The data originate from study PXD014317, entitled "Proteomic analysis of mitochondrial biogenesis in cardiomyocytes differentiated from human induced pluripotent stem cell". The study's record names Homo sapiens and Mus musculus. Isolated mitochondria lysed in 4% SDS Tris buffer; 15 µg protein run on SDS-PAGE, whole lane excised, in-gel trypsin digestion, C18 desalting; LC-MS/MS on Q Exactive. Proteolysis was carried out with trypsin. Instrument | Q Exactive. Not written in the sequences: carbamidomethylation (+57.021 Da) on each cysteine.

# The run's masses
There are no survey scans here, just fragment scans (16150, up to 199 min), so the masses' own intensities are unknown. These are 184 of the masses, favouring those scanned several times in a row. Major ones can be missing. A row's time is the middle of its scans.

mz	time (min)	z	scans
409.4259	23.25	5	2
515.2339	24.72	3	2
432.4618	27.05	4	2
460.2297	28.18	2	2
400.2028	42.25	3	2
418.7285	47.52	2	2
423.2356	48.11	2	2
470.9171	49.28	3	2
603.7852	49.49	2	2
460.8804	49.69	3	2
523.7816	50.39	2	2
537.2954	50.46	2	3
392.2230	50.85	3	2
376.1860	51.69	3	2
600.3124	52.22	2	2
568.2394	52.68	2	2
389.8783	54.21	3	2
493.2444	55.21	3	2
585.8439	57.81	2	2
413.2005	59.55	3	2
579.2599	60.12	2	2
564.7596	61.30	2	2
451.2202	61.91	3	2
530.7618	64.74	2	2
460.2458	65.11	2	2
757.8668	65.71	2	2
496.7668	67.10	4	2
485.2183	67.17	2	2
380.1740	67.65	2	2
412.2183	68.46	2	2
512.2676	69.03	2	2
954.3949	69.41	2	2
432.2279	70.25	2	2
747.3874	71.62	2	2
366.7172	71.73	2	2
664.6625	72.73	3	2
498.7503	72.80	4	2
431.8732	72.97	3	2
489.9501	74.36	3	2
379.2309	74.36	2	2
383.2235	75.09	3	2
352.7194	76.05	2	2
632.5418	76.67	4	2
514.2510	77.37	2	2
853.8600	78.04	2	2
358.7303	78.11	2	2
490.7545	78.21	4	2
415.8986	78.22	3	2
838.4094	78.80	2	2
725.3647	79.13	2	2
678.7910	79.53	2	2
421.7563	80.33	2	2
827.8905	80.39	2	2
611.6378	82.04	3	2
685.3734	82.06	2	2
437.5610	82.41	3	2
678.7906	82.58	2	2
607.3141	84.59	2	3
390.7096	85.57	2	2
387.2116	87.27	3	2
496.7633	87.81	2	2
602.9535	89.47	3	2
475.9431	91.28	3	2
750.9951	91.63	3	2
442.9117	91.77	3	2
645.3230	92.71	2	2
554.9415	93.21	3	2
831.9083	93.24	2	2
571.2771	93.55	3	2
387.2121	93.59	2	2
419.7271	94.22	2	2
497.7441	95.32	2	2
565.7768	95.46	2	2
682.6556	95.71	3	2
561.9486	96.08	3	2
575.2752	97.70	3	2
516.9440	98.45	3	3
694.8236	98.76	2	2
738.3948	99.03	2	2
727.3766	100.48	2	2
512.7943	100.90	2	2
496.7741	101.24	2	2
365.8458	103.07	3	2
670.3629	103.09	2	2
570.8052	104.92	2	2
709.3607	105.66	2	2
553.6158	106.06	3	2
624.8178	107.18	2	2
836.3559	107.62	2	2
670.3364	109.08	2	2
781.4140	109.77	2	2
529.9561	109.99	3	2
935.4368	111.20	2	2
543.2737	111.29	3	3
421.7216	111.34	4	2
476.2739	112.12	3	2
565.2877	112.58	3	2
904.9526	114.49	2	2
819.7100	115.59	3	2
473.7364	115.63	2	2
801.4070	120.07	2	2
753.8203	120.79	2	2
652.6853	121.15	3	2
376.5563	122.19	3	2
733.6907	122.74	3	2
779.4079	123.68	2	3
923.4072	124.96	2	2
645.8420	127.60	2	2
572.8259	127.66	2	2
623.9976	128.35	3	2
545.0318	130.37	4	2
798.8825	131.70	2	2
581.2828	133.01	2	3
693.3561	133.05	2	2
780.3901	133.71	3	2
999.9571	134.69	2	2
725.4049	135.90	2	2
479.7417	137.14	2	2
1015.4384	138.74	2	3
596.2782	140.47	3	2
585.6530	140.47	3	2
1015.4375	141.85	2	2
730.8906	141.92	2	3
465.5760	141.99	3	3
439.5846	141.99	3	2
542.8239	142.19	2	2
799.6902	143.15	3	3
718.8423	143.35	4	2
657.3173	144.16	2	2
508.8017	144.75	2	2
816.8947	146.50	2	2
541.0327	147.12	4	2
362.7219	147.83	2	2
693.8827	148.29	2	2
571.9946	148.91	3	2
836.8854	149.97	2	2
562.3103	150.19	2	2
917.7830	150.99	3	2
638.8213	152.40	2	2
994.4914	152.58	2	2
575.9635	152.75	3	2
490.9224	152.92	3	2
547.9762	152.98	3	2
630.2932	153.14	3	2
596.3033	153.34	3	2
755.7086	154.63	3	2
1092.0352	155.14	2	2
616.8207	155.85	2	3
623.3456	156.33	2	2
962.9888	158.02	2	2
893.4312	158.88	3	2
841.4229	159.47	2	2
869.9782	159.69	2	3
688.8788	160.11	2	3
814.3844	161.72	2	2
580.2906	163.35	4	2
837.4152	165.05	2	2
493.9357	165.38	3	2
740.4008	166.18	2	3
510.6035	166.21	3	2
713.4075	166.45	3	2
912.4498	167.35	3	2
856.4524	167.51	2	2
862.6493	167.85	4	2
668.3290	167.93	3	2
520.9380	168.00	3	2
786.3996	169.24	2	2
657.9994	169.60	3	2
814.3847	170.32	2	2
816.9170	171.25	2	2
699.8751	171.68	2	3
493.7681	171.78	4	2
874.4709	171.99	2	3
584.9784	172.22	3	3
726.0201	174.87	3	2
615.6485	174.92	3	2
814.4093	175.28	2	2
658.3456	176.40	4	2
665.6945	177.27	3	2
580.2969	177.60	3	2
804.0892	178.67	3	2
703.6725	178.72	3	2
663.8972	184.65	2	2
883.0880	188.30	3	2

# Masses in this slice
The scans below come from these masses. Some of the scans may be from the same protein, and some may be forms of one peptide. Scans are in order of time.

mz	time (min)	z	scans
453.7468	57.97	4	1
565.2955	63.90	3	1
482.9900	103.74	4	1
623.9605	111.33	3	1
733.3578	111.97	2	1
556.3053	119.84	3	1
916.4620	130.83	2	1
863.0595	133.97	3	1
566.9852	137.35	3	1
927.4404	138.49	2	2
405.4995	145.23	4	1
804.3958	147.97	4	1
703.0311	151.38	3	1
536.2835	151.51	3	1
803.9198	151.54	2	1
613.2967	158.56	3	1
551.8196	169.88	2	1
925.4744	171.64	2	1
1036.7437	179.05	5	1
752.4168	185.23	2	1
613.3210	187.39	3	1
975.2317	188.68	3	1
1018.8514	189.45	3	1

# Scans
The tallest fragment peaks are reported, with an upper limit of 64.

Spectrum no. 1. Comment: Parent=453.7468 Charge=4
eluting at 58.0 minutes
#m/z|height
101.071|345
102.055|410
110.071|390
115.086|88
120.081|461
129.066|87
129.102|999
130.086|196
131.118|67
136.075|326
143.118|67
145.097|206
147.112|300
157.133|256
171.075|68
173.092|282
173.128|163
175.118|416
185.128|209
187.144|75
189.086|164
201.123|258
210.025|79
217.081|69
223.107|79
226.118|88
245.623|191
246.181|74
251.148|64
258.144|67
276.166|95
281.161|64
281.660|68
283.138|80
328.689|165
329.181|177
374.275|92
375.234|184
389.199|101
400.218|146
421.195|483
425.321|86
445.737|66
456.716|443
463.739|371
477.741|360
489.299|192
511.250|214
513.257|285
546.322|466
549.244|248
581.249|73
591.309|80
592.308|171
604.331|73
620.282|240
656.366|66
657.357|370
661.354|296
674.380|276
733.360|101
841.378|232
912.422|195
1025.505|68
Shortlist:
#1 HKLM[Oxidation]EADIAIQGDKVK | confident, 98%
From: Spectrin beta chain, erythrocytic (Sptb, P15508)
Peak assignments: 101.07 = immonium Q, 102.06 = immonium E, 110.07 = immonium H, 129.10 = y1-H2O, 130.09 = y1-NH3, 147.11 = y1, 246.18 = y2, 328.69 = y6-H2O^2+, 329.18 = y6-NH3^2+, 374.28 = y3, 400.22 = internal GDKV, 421.20 = b7^2+, 477.74 = b8^2+, 489.30 = y4, 513.26 = b9^2+, 546.32 = y5, 656.37 = y6-H2O, 657.36 = y6-NH3, 674.38 = y6, 841.38 = b7, 1025.51 = b9

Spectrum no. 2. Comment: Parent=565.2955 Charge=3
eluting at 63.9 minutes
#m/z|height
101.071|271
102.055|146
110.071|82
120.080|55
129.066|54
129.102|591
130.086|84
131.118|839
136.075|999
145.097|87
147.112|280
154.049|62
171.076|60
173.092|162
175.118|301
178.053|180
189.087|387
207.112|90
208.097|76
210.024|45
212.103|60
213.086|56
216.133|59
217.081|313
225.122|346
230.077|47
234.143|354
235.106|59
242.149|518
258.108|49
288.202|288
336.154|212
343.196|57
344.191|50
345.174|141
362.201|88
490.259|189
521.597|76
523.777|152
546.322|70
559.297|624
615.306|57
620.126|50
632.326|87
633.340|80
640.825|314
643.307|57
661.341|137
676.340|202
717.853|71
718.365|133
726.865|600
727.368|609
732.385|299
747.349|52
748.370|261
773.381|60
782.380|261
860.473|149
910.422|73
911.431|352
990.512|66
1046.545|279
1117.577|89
Shortlist:
#1 LQTAYAGEKADAIQSK | confident, 99%
From: Spectrin beta chain, erythrocytic (Sptb, P15508)
Peak assignments: 101.07 = immonium Q, 102.06 = immonium E, 129.07 = internal AG, 129.10 = y1-H2O, 130.09 = y1-NH3, 136.08 = immonium Y, 147.11 = y1, 173.09 = y3-NH3^2+, 207.11 = internal AY-CO, 216.13 = y2-H2O, 225.12 = b2-NH3, 234.14 = y2, 235.11 = internal AY, 242.15 = b2, 258.11 = internal AGE, 336.15 = internal TAY, 343.20 = b3, 344.19 = y3-H2O, 345.17 = y3-NH3, 362.20 = y3, 523.78 = y10^2+, 546.32 = y5, 559.30 = y11^2+, 640.83 = y12^2+, 661.34 = y6, 676.34 = y13^2+, 717.85 = y14-H2O^2+, 726.87 = y14^2+, 727.37 = y14^2+ 13C, 732.39 = y7, 782.38 = y15-NH3^2+, 860.47 = y8, 1046.55 = y10, 1117.58 = y11

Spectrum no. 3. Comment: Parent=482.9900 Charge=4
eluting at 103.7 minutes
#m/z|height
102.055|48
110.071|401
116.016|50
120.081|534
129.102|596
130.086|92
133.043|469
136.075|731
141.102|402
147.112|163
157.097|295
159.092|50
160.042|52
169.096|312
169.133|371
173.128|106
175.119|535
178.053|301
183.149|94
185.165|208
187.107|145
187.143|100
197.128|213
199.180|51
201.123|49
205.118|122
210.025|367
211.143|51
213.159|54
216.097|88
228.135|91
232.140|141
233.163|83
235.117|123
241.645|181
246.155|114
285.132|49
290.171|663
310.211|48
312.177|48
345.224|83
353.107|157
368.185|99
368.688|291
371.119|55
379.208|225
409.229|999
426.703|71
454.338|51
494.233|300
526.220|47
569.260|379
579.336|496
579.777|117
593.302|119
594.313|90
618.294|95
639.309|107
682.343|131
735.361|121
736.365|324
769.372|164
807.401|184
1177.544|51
Shortlist:
#1 APVIFSHSSAYSLCPHR | confident, 99%
From: Dipeptidase 1 (Dpep1, P31428)
Peak assignments: 110.07 = immonium H, 120.08 = immonium F, 133.04 = immonium C(cam), 136.08 = immonium Y, 141.10 = a2, 169.10 = b2, 175.12 = y1, 205.12 = y3^2+, 285.13 = y4^2+, 310.21 = internal PVI, 312.18 = y2, 409.23 = y3, 569.26 = y4, 682.34 = y5, 769.37 = y6, 1177.54 = y10

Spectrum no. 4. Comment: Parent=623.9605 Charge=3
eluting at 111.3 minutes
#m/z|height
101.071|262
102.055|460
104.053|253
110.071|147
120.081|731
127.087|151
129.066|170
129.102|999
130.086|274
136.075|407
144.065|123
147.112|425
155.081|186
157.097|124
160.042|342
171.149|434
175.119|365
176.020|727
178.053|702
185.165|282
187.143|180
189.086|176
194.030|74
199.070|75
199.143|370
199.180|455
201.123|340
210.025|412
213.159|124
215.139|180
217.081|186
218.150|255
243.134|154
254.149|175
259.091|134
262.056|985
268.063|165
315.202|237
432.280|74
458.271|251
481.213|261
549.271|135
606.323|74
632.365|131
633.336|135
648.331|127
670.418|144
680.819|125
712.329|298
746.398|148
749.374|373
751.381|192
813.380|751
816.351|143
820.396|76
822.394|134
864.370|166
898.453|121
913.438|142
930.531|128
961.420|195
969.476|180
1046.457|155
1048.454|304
Shortlist:
#1 GAPGVSVDM[Oxidation]NITYM[Oxidation]SPAK | fairly confident, 90%
From: Acyl-coenzyme A thioesterase 13 (Acot13, Q9CQR4)
Peak assignments: 101.07 = a2, 104.05 = immonium M, 129.07 = b2, 129.10 = y1-H2O, 130.09 = y1-NH3, 136.08 = immonium Y, 147.11 = y1, 201.12 = y2-NH3, 218.15 = y2, 254.15 = internal PGV, 315.20 = y3, 549.27 = y5, 648.33 = y6-CH4SO, 712.33 = y6, 813.38 = y7

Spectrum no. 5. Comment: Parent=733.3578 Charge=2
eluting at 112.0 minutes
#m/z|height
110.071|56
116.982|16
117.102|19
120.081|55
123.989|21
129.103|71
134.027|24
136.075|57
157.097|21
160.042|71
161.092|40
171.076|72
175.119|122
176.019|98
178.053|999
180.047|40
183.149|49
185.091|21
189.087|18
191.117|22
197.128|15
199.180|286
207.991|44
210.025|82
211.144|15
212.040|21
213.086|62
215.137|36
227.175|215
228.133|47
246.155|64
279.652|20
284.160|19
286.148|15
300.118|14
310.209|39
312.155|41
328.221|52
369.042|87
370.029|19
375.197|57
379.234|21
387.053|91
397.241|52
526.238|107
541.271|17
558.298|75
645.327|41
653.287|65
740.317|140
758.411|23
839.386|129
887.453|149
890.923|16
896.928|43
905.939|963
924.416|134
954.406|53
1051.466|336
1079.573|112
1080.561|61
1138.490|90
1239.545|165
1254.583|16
Shortlist:
#1 LLTSPDVSYDEAR | confident, 99%
From: Spectrin beta chain, erythrocytic (Sptb, P15508)
Peak assignments: 136.08 = immonium Y, 175.12 = y1, 199.18 = a2, 227.18 = b2, 246.16 = y2, 300.12 = internal SPD, 310.21 = b3-H2O, 312.16 = internal PDV, 328.22 = b3, 375.20 = y3, 397.24 = b4-H2O, 526.24 = y9^2+, 653.29 = y5, 740.32 = y6, 839.39 = y7, 954.41 = y8, 1051.47 = y9, 1138.49 = y10, 1239.55 = y11

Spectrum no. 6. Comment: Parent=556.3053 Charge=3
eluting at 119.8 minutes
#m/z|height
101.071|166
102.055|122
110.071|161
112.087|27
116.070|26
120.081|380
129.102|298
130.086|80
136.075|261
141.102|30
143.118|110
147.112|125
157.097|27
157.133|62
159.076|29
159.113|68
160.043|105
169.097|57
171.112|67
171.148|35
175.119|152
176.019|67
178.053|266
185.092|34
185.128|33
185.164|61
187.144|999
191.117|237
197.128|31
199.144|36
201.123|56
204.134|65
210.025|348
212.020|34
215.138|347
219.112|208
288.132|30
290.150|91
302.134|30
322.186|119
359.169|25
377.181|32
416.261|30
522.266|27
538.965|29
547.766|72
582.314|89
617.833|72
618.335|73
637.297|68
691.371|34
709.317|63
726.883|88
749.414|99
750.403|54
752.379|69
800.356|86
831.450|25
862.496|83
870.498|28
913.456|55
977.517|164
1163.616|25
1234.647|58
Shortlist:
#1 TLAFASVDLTNKTTGK | confident, 99%
From: Acyl-coenzyme A thioesterase 13 (Acot13, Q9CQR4)
Peak assignments: 120.08 = immonium F, 129.10 = y1-H2O, 130.09 = y1-NH3, 147.11 = y1, 157.13 = internal LA-CO, 159.08 = internal AS, 185.13 = internal LA, 187.14 = a2, 191.12 = internal AF-CO, 197.13 = b2-H2O, 204.13 = y2, 215.14 = b2, 219.11 = internal AF, 290.15 = internal AFA, 302.13 = internal SVD, 377.18 = internal AFAS, 582.31 = y11^2+, 617.83 = y12^2+, 618.34 = y12^2+ 13C, 691.37 = y13^2+, 726.88 = y14^2+, 749.41 = y7, 752.38 = b15-NH3^2+, 862.50 = y8, 977.52 = y9, 1163.62 = y11, 1234.65 = y12

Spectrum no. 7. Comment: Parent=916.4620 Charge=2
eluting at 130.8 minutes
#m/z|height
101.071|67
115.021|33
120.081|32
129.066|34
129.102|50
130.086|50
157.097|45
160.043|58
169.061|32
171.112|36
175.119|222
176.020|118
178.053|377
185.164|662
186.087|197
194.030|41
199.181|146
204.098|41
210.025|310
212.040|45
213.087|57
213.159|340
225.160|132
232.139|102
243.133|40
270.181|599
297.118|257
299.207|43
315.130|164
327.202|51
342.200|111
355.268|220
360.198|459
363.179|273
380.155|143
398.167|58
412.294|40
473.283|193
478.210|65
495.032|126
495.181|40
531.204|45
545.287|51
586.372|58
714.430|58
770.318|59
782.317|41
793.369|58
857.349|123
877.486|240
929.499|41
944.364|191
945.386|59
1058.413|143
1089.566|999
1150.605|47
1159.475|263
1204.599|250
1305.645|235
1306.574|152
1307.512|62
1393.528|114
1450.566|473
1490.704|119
Shortlist:
#1 VIEGQTDPDYQLLGQR | confident, 99%
From: Spectrin beta chain, erythrocytic (Sptb, P15508)
Peak assignments: 101.07 = immonium Q, 171.11 = internal LG, 175.12 = y1, 185.16 = a2, 186.09 = internal GQ, 213.09 = internal DP, 213.16 = b2, 243.13 = internal IE, 297.12 = internal EGQ-H2O, 315.13 = internal EGQ, 342.20 = b3, 360.20 = y3, 473.28 = y4, 545.29 = y9^2+, 586.37 = y5, 714.43 = y6, 877.49 = y7, 1089.57 = y9, 1204.60 = y10, 1305.65 = y11, 1490.70 = y13

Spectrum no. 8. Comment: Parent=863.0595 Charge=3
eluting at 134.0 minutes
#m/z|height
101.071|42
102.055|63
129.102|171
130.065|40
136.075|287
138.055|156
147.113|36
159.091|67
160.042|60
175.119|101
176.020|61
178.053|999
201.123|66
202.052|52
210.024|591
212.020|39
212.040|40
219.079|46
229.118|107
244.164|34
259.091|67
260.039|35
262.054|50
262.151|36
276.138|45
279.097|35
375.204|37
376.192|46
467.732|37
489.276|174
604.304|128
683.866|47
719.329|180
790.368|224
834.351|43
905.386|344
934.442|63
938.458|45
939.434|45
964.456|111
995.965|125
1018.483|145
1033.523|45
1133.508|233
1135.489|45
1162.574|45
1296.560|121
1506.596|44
Shortlist:
#1 M[Oxidation]KVWTSGQVEEYDLDADDINSR | confident, 99%
From: Aquaporin-1 (Aqp1, Q02013)
Peak assignments: 101.07 = immonium Q, 102.06 = immonium E, 136.08 = immonium Y, 159.09 = immonium W, 175.12 = y1, 201.12 = internal VE-CO, 229.12 = internal VE, 259.09 = internal EE, 262.15 = y2, 276.14 = b2, 279.10 = internal YD, 375.20 = b3, 376.19 = y3, 467.73 = b8^2+, 489.28 = y4, 604.30 = y5, 719.33 = y6, 790.37 = y7, 905.39 = y8, 934.44 = b8, 1018.48 = y9, 1033.52 = b9, 1133.51 = y10, 1162.57 = b10, 1296.56 = y11

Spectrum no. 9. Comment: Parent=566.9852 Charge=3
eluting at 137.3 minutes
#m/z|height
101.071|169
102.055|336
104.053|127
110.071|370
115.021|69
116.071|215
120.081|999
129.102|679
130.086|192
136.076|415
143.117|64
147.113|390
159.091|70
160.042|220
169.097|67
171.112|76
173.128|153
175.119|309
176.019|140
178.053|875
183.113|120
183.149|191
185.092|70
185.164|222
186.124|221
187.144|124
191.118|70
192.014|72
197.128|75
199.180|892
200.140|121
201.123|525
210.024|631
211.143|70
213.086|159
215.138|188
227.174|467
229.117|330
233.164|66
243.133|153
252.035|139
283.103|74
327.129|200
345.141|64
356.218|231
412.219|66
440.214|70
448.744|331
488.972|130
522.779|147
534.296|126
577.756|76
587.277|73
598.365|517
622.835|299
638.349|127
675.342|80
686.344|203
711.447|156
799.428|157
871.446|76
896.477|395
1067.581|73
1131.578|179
Shortlist:
#1 LLEVLSGEM[Oxidation]LPRPTK | confident, 99%
From: Spectrin beta chain, erythrocytic (Sptb, P15508)
Peak assignments: 102.06 = immonium E, 104.05 = immonium M, 116.07 = y2-NH3^2+, 129.10 = y1-H2O, 130.09 = y1-NH3, 147.11 = y1, 199.18 = a2, 227.17 = b2, 356.22 = b3, 522.78 = y9^2+, 598.37 = y5, 622.84 = y11^2+, 711.45 = y6, 1067.58 = y10-CH4SO, 1131.58 = y10

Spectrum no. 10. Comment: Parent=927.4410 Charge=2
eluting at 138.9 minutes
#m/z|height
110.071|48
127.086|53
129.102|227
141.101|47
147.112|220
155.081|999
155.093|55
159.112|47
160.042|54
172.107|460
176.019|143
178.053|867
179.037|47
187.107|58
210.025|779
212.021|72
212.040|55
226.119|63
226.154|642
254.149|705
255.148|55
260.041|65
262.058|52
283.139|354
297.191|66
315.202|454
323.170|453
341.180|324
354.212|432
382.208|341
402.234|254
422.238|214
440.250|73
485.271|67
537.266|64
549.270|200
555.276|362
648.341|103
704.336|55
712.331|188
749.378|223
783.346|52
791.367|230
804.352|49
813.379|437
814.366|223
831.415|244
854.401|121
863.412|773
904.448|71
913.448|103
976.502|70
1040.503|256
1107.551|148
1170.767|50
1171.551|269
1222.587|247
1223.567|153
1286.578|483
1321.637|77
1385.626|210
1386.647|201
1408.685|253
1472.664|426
Compared with scan 4, the neutral mass is about 15.99 Da lighter. Recurring here: scan 4's y1, y3, y5, y6 and y7.
Shortlist:
#1 GAPGVSVDMNITYM[Oxidation]SPAK | confident, 99%
From: Acyl-coenzyme A thioesterase 13 (Acot13, Q9CQR4)
Peak assignments: 129.10 = y1-H2O, 147.11 = y1, 226.12 = b3, 254.15 = internal PGV, 283.14 = b4, 297.19 = y3-H2O, 315.20 = y3, 341.18 = internal PGVS, 354.21 = a5, 382.21 = b5, 402.23 = y4, 440.25 = internal PGVSV, 485.27 = y5-CH4SO, 549.27 = y5, 555.28 = internal PGVSVD, 712.33 = y6, 749.38 = y7-CH4SO, 813.38 = y7, 814.37 = b9, 831.42 = y16-CH4SO^2+, 854.40 = y16-H2O^2+, 863.41 = y16^2+, 976.50 = y9-CH4SO, 1040.50 = y9, 1107.55 = y10-CH4SO, 1171.55 = y10, 1286.58 = y11, 1321.64 = y12-CH4SO, 1385.63 = y12, 1472.66 = y13

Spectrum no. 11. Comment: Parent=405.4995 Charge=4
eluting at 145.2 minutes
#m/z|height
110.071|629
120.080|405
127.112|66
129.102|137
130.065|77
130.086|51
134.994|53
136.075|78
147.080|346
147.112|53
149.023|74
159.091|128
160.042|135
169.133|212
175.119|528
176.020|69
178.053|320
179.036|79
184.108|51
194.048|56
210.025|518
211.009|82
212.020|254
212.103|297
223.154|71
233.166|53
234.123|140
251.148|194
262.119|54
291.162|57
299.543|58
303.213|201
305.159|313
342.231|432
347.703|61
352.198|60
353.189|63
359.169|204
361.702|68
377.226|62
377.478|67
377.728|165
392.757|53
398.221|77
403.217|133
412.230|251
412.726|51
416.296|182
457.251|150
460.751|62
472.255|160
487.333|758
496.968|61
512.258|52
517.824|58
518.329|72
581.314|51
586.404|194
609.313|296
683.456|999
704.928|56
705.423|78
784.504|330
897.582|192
Shortlist:
#1 IPNFLHLTPVAIKR | confident, 99%
From: Small ribosomal subunit protein mS35 (Mrps35, Q8BJZ4)
Peak assignments: 110.07 = immonium H, 120.08 = immonium F, 175.12 = y1, 184.11 = internal PN-CO, 212.10 = internal PN, 223.15 = internal LH-CO, 234.12 = internal NF-CO, 251.15 = internal LH, 262.12 = internal NF, 303.21 = y2, 342.23 = y6^2+, 352.20 = internal HLT, 353.19 = b6-NH3^2+, 359.17 = internal PNF, 361.70 = b6^2+, 377.23 = y13^4+, 377.48 = y13^4+ 13C, 392.76 = y7^2+, 398.22 = internal FLH, 416.30 = y3, 472.26 = b4, 487.33 = y4, 512.26 = internal NFLH, 517.82 = y9^2+, 518.33 = y9^2+ 13C, 586.40 = y5, 609.31 = internal PNFLH, 683.46 = y6, 704.93 = y12^2+, 784.50 = y7, 897.58 = y8

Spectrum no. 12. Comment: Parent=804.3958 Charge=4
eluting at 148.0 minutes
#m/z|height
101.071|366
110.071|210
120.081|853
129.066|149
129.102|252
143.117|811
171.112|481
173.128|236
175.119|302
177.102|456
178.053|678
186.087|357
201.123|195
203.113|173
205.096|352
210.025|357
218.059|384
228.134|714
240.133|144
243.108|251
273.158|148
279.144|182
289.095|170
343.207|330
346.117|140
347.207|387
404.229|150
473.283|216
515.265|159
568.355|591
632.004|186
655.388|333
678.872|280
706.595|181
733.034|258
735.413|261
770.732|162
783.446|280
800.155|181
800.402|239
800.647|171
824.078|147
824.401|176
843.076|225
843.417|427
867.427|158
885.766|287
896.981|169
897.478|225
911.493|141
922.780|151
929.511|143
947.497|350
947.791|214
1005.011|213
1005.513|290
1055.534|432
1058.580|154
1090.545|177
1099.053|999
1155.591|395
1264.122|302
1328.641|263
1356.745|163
Shortlist:
#1 GIGFGQGAGCLSTDTGEHLGLQFQQSPKPAR | confident, 99%
From: Cysteine and glycine-rich protein 3 (Csrp3, P50462)
Peak assignments: 101.07 = immonium Q, 110.07 = immonium H, 120.08 = immonium F, 129.07 = internal GA, 143.12 = a2, 171.11 = b2, 173.13 = internal LS-CO, 175.12 = y1, 177.10 = internal GF-CO, 186.09 = internal GQ, 201.12 = internal LS, 205.10 = internal GF, 218.06 = internal GC, 228.13 = b3, 243.11 = internal GQG, 289.10 = internal AGC, 343.21 = y3, 346.12 = internal GAGC, 568.36 = y5, 632.00 = y17^3+, 655.39 = y6, 678.87 = y12^2+, 733.03 = y20^3+, 735.41 = y13^2+, 770.73 = y21^3+, 783.45 = y7, 824.08 = y22^3+, 843.08 = y23^3+, 843.42 = y23^3+ 13C, 885.77 = y25^3+, 896.98 = y16^2+, 897.48 = y16^2+ 13C, 911.49 = y8, 947.50 = y17^2+, 1005.01 = y18^2+, 1005.51 = y18^2+ 13C, 1055.53 = y19^2+, 1058.58 = y9, 1090.55 = y20-NH3^2+, 1099.05 = y20^2+, 1155.59 = y21^2+, 1264.12 = y23^2+, 1356.75 = y12

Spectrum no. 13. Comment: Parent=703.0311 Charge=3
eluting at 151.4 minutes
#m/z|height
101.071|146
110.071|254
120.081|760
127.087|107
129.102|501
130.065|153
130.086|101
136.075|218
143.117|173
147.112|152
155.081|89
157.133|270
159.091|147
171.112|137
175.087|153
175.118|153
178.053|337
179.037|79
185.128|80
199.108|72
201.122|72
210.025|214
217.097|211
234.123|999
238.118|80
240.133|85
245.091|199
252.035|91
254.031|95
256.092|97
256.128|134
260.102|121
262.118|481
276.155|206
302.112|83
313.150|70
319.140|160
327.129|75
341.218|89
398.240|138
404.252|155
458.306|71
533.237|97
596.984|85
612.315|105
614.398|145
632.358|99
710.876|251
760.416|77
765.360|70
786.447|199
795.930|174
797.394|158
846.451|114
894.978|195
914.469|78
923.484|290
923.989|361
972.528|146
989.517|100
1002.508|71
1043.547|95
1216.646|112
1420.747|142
Shortlist:
#1 NFGPTGIGFGGLTQQVEKKE | confident, 99%
From: Cysteine and glycine-rich protein 3 (Csrp3, P50462)
Peak assignments: 101.07 = immonium Q, 120.08 = immonium F, 127.09 = internal GP-CO, 143.12 = internal GI-CO, 155.08 = internal GP, 171.11 = internal GI, 199.11 = internal PT, 234.12 = a2, 238.12 = internal GPT-H2O, 245.09 = b2-NH3, 256.13 = internal GPT, 262.12 = b2, 276.16 = y2, 302.11 = b3-NH3, 313.15 = internal GPTG, 319.14 = b3, 404.25 = y3, 596.98 = y17^3+, 632.36 = y5, 710.88 = y13^2+, 760.42 = y6, 795.93 = y15^2+, 846.45 = y16^2+, 894.98 = y17^2+, 914.47 = y18-H2O^2+, 923.48 = y18^2+, 923.99 = y18^2+ 13C, 989.52 = y8, 1216.65 = y11, 1420.75 = y13
Apparently also in the isolation window: DGTAAVHFEHAWGDGVAVLR [z=3] - 175.12 = y1, 458.31 = y4, 614.40 = y6, 786.45 = y8, 972.53 = y9

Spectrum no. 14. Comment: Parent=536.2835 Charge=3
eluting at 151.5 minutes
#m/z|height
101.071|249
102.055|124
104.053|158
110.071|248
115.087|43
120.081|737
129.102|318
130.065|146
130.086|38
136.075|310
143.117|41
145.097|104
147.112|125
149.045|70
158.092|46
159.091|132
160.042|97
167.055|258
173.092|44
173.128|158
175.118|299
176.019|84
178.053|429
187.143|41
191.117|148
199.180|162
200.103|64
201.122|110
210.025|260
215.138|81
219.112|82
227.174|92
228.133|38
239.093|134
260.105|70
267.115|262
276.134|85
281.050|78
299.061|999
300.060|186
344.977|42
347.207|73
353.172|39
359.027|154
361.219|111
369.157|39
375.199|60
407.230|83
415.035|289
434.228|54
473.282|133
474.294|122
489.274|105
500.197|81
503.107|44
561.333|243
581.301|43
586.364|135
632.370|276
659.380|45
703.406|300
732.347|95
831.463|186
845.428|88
Shortlist:
#1 FAGVMQAAQAASISVR | confident, 99%
From: Hydroxymethylglutaryl-CoA lyase, mitochondrial (Hmgcl, P38060)
Peak assignments: 101.07 = immonium Q, 104.05 = immonium M, 120.08 = immonium F, 158.09 = y1-NH3, 175.12 = y1, 191.12 = a2, 219.11 = b2, 228.13 = internal AGV, 276.13 = b3, 347.21 = a4, 361.22 = y3, 375.20 = b4, 407.23 = y8-H2O^2+, 561.33 = y5, 632.37 = y6, 703.41 = y7, 831.46 = y8

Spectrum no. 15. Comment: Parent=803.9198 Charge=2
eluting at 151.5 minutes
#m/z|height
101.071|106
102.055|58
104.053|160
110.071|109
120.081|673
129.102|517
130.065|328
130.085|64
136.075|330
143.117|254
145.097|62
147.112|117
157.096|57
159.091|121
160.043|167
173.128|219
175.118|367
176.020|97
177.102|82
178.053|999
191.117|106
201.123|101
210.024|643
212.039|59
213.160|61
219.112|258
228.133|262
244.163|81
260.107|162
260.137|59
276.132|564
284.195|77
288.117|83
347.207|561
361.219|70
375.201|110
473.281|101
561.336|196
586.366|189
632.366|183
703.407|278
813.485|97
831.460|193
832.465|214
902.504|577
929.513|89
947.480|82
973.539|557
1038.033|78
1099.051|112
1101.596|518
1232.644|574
Same neutral mass as scan 14, in a different charge state and at about the same time. Shared peaks include that scan's b3, b4, y1, y3, y5, y6, y7 and y8.
Shortlist:
#1 FAGVMQAAQAASISVR | confident, 99%
From: Hydroxymethylglutaryl-CoA lyase, mitochondrial (Hmgcl, P38060)
Peak assignments: 101.07 = immonium Q, 104.05 = immonium M, 120.08 = immonium F, 129.10 = internal GV-CO, 157.10 = internal GV, 173.13 = internal SI-CO, 175.12 = y1, 191.12 = a2, 201.12 = internal SI, 219.11 = b2, 228.13 = internal AGV, 260.11 = internal MQ, 276.13 = b3, 347.21 = a4, 361.22 = y3, 375.20 = b4, 561.34 = y5, 632.37 = y6, 703.41 = y7, 831.46 = y8, 902.50 = y9, 973.54 = y10, 1101.60 = y11, 1232.64 = y12

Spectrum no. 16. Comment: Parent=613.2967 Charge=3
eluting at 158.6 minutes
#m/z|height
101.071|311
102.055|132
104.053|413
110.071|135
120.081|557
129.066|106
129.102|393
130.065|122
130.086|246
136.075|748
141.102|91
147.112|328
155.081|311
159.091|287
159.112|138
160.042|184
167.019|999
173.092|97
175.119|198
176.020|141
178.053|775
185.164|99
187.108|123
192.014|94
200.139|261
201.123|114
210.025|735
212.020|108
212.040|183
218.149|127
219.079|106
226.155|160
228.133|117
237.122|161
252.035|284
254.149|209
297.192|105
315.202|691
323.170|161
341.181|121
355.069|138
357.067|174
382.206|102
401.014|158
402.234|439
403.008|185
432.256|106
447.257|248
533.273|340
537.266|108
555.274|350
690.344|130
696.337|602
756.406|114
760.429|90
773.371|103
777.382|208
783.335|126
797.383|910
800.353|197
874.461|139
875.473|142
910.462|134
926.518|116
Against scan 10, this peptide measures about 16.00 Da lighter. Recurring here: that scan's b5, y1, y3 and y4. Shifted by that mass: that scan's y5 to 533.27, y6 to 696.34, y7 to 797.38.
Shortlist:
#1 GAPGVSVDMNITYMSPAK | confident, 99%
From: Acyl-coenzyme A thioesterase 13 (Acot13, Q9CQR4)
Peak assignments: 101.07 = a2, 104.05 = immonium M, 129.07 = b2, 129.10 = y1-H2O, 130.09 = y1-NH3, 136.08 = immonium Y, 147.11 = y1, 200.14 = y2-H2O, 201.12 = y2-NH3, 218.15 = y2, 254.15 = internal PGV, 297.19 = y3-H2O, 315.20 = y3, 341.18 = internal PGVS, 382.21 = b5, 402.23 = y4, 533.27 = y5, 555.27 = internal PGVSVD, 696.34 = y6, 797.38 = y7, 910.46 = y8

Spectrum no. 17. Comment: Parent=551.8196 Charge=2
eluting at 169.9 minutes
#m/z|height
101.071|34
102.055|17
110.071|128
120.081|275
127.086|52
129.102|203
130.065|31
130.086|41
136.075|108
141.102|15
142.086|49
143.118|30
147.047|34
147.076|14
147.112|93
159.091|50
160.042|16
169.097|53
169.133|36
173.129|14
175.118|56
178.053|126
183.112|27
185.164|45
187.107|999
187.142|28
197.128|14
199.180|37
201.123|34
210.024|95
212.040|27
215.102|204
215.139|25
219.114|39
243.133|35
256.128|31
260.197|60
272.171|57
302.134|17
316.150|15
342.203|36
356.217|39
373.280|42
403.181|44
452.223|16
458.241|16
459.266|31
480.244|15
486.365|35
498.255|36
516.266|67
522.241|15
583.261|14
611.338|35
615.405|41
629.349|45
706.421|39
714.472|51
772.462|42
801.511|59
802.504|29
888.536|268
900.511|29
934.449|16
Shortlist:
#1 DVSSVELLLK | confident, 99%
From: Spectrin beta chain, erythrocytic (Sptb, P15508)
Peak assignments: 102.06 = immonium E, 129.10 = y1-H2O, 130.09 = y1-NH3, 147.11 = y1, 187.11 = a2, 215.10 = b2, 215.14 = internal EL-CO, 243.13 = internal EL, 260.20 = y2, 302.13 = b3, 316.15 = internal SVE, 342.20 = internal VEL, 356.22 = internal ELL, 373.28 = y3, 403.18 = internal SSVE, 486.37 = y4, 615.41 = y5, 714.47 = y6, 801.51 = y7, 888.54 = y8

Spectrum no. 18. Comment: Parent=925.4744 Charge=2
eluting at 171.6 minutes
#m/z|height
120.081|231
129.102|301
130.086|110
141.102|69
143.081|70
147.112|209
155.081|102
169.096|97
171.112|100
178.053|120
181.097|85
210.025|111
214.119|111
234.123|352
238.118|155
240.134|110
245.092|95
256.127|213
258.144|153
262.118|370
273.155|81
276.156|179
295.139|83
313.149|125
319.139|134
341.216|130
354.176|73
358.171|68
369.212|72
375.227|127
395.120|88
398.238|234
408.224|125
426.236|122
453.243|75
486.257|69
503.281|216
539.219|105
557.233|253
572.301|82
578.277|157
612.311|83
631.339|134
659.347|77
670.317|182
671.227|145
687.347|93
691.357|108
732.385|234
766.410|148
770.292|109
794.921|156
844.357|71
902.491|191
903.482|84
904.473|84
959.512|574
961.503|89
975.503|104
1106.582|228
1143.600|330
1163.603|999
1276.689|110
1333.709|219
Against scan 13, this peptide measures about 257.14 Da lighter. Shared peaks include that scan's b2 and b3. Moved by the same mass: that scan's y3 to 147.11 (y1 here), y5 to 375.23 (y3 here), y6 to 503.28 (y4 here), y8 to 732.39 (y6 here), y11 to 959.51 (y9 here).
Shortlist:
#1 NFGPTGIGFGGLTQQVEK | confident, 99%
From: Cysteine and glycine-rich protein 3 (Csrp3, P50462)
Peak assignments: 120.08 = immonium F, 129.10 = y1-H2O, 130.09 = y1-NH3, 147.11 = y1, 155.08 = internal GP, 171.11 = internal GI, 234.12 = a2, 238.12 = internal GPT-H2O, 245.09 = b2-NH3, 256.13 = internal GPT, 258.14 = y2-H2O, 262.12 = b2, 276.16 = y2, 313.15 = internal GPTG, 319.14 = b3, 358.17 = internal TQQ, 369.21 = internal PTGI, 375.23 = y3, 426.24 = internal PTGIG, 486.26 = y4-NH3, 503.28 = y4, 557.23 = b6-NH3, 631.34 = y5, 659.35 = a7, 670.32 = b7-NH3, 687.35 = b7, 732.39 = y6, 766.41 = y15^2+, 794.92 = y16^2+, 902.49 = y8, 959.51 = y9, 1106.58 = y10, 1163.60 = y11, 1276.69 = y12, 1333.71 = y13

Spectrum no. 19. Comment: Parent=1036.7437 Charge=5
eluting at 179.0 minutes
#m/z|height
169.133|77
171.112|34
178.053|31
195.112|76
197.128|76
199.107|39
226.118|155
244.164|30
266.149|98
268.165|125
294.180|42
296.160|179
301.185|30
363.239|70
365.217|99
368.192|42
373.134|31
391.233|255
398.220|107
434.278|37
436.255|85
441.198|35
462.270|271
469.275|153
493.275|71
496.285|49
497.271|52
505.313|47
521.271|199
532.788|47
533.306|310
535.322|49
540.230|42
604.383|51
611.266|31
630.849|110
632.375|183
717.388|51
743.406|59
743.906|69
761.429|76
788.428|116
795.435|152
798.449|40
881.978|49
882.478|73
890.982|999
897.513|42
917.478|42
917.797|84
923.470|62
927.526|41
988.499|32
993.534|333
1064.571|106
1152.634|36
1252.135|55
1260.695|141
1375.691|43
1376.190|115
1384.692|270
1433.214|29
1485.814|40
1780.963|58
Shortlist: none found

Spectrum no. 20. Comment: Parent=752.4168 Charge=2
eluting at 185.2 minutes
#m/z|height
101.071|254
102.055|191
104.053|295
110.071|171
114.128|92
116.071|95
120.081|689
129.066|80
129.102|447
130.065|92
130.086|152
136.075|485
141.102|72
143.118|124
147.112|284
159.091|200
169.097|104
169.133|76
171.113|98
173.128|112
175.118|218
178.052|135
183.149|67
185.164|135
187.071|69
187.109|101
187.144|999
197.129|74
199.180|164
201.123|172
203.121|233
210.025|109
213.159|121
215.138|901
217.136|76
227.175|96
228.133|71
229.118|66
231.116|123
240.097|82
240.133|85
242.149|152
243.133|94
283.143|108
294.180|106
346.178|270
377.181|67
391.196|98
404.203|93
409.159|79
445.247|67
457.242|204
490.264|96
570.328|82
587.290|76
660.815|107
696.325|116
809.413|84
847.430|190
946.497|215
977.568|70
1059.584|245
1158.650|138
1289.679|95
Shortlist:
#1 TLMVLVNYIYFK | confident, 99%
From: Serine protease inhibitor A3K (Serpina3k, P07759) (or a close relative)
Peak assignments: 104.05 = immonium M, 120.08 = immonium F, 129.10 = y1-H2O, 130.09 = y1-NH3, 136.08 = immonium Y, 147.11 = y1, 185.16 = internal VL-CO, 187.14 = a2, 197.13 = b2-H2O, 203.12 = internal MV-CO, 213.16 = internal VL, 215.14 = b2, 231.12 = internal MV, 294.18 = y2, 346.18 = b3, 377.18 = internal VNY, 391.20 = internal NYI, 445.25 = b4, 457.24 = y3, 490.26 = internal LVNY, 570.33 = y4, 847.43 = y6, 946.50 = y7, 1059.58 = y8, 1158.65 = y9

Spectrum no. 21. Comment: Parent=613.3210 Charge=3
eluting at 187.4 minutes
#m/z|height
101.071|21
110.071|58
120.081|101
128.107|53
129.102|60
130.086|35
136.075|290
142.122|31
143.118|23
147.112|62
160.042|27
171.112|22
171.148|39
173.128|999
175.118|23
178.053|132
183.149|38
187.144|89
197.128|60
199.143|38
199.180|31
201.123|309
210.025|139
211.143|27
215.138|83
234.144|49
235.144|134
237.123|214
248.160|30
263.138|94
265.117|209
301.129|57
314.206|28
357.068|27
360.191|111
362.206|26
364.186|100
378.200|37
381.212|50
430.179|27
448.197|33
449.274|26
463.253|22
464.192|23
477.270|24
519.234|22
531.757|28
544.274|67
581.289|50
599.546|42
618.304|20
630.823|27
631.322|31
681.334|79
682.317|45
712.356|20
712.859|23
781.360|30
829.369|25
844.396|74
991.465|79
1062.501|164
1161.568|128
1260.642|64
Shortlist:
#1 SIITYVVAFYHYFSK | confident, 99%
From: Spectrin beta chain, erythrocytic (Sptb, P15508)
Peak assignments: 110.07 = immonium H, 120.08 = immonium F, 129.10 = y1-H2O, 130.09 = y1-NH3, 136.08 = immonium Y, 143.12 = internal VA-CO, 147.11 = y1, 171.11 = internal VA, 171.15 = internal VV-CO, 173.13 = a2, 187.14 = internal IT-CO, 197.13 = internal IT-H2O, 199.14 = internal VV, 201.12 = b2, 215.14 = internal IT, 234.14 = y2, 235.14 = internal YV-CO, 237.12 = internal TY-CO, 263.14 = internal YV, 265.12 = internal TY, 301.13 = internal YH, 314.21 = b3, 360.19 = internal ITY-H2O, 362.21 = internal YVV, 364.19 = y3-NH3, 378.20 = internal ITY, 381.21 = y3, 448.20 = internal FYH, 463.25 = internal TYVV, 464.19 = internal YHY, 477.27 = internal ITYV, 519.23 = internal AFYH, 531.76 = y8^2+, 544.27 = y4, 581.29 = y9^2+, 630.82 = y10^2+, 631.32 = y10^2+ 13C, 681.33 = y5, 712.36 = y11^2+, 712.86 = y11^2+ 13C, 844.40 = y6, 991.47 = y7, 1062.50 = y8, 1161.57 = y9, 1260.64 = y10

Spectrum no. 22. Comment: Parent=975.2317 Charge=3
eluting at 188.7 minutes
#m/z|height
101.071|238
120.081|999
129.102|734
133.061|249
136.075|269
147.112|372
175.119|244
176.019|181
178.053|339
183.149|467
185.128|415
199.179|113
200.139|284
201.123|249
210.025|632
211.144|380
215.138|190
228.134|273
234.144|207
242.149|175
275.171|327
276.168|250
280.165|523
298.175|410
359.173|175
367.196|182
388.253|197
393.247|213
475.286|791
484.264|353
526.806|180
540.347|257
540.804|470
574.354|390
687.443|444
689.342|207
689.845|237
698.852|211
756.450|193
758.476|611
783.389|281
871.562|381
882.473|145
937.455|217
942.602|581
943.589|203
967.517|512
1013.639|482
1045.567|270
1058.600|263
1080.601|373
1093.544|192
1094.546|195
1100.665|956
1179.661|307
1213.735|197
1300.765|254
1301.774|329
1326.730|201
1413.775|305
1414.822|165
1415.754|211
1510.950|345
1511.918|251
Shortlist:
#1 LALKNPDTNIVFSPLSISAALALVSLGAK | leaning, 65%
#2 LALKNPDTNIVFSPLSISAALAIVSLGAK | doubtful, 30%
Mass alone cannot separate the I and L versions.
From: Serine protease inhibitor A3K (Serpina3k, P07759) (or a close relative)
Peak assignments (first sequence): 120.08 = immonium F, 129.10 = y1-H2O, 147.11 = y1, 183.15 = internal PL-CO, 185.13 = b2, 200.14 = y2-H2O, 201.12 = y2-NH3, 211.14 = internal PL, 228.13 = internal NI, 242.15 = internal LGA, 275.17 = y3, 280.17 = internal SPL-H2O, 298.18 = internal SPL, 388.25 = y4, 475.29 = y5, 484.26 = b9^2+, 540.35 = b5, 540.80 = b10^2+, 574.35 = y6, 687.44 = y7, 758.48 = y8, 871.56 = y9, 942.60 = y10, 967.52 = b9, 1013.64 = y11, 1080.60 = b10, 1100.67 = y12, 1179.66 = b11, 1213.74 = y13, 1300.77 = y14, 1301.77 = y14 13C, 1326.73 = b12, 1413.78 = b13

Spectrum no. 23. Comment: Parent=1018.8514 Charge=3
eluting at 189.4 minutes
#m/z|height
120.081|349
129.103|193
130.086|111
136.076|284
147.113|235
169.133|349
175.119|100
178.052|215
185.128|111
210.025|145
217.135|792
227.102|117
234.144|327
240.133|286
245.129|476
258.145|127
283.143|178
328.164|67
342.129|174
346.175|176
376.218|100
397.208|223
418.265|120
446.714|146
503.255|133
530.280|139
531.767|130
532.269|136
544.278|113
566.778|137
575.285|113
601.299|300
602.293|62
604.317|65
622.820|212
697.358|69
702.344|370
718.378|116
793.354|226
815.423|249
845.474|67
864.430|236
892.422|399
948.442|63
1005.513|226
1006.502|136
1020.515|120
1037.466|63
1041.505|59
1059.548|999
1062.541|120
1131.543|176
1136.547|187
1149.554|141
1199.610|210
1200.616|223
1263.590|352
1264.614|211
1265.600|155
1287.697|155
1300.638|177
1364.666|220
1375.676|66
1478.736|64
Shortlist:
#1 IMPFTSSCLVIGSLALTGM[Oxidation]PFLTGFYSK | fairly confident, 90%
From: NADH-ubiquinone oxidoreductase chain 5 (Mtnd5, P03921)
Peak assignments: 120.08 = immonium F, 129.10 = y1-H2O, 130.09 = y1-NH3, 136.08 = immonium Y, 147.11 = y1, 185.13 = internal LA, 217.14 = a2, 234.14 = y2, 240.13 = internal IGS-H2O, 245.13 = b2, 258.15 = internal IGS, 328.16 = internal PFT-H2O, 346.18 = internal PFT, 397.21 = y3, 530.28 = y9^2+, 544.28 = y4, 601.30 = y5, 702.34 = y6, 815.42 = y7, 1037.47 = b9, 1059.55 = y9, 1136.55 = b10, 1199.61 = y11-CH4SO, 1200.62 = y11-CH4SO 13C, 1263.59 = y11, 1364.67 = y12, 1375.68 = b13-H2O

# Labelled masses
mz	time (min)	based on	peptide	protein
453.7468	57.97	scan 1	HKLM[Oxidation]EADIAIQGDKVK	Sptb
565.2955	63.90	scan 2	LQTAYAGEKADAIQSK	Sptb
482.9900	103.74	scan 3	APVIFSHSSAYSLCPHR	Dpep1
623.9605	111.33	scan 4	GAPGVSVDM[Oxidation]NITYM[Oxidation]SPAK	Acot13
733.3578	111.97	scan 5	LLTSPDVSYDEAR	Sptb
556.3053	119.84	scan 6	TLAFASVDLTNKTTGK	Acot13
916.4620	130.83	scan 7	VIEGQTDPDYQLLGQR	Sptb
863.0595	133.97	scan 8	M[Oxidation]KVWTSGQVEEYDLDADDINSR	Aqp1
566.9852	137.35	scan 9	LLEVLSGEM[Oxidation]LPRPTK	Sptb
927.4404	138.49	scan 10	GAPGVSVDMNITYM[Oxidation]SPAK	Acot13
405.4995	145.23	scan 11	IPNFLHLTPVAIKR	Mrps35
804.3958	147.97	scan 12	GIGFGQGAGCLSTDTGEHLGLQFQQSPKPAR	Csrp3
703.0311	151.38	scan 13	NFGPTGIGFGGLTQQVEKKE	Csrp3
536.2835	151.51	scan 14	FAGVMQAAQAASISVR	Hmgcl
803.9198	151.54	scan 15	FAGVMQAAQAASISVR	Hmgcl
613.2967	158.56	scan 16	GAPGVSVDMNITYMSPAK	Acot13
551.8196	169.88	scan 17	DVSSVELLLK	Sptb
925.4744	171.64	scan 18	NFGPTGIGFGGLTQQVEK	Csrp3
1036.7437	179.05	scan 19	no label	-
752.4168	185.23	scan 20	TLMVLVNYIYFK	Serpina3k (or a close relative)
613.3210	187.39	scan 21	SIITYVVAFYHYFSK	Sptb
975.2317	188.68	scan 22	LALKNPDTNIVFSPLSISAALALVSLGAK (I or L uncertain)	Serpina3k (or a close relative)
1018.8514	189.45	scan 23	IMPFTSSCLVIGSLALTGM[Oxidation]PFLTGFYSK	Mtnd5

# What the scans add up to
- Scans 1, 2, 5, 7, 9, 17 and 21: 7 peptides of Spectrin beta chain, erythrocytic (Sptb, P15508). These scans cover residues 91-105, 265-279, 562-577, 1119-1134, 1286-1298, 1853-1868 and 1925-1934 of its 2128 residues.
- Scans 4, 6, 10 and 16: 2 peptides of Acyl-coenzyme A thioesterase 13 (Acot13, Q9CQR4). These scans cover residues 78-95 and 112-127 of its 140 residues.
- Scans 12, 13 and 18: 3 peptides of Cysteine and glycine-rich protein 3 (Csrp3, P50462). These scans cover residues 70-100 and 175-194 of its 194 residues.
- Scans 20 and 22: 2 peptides of Serine protease inhibitor A3K (Serpina3k, P07759). These scans cover residues 63-91 and 202-213 of its 418 residues. Each could also come from a close relative.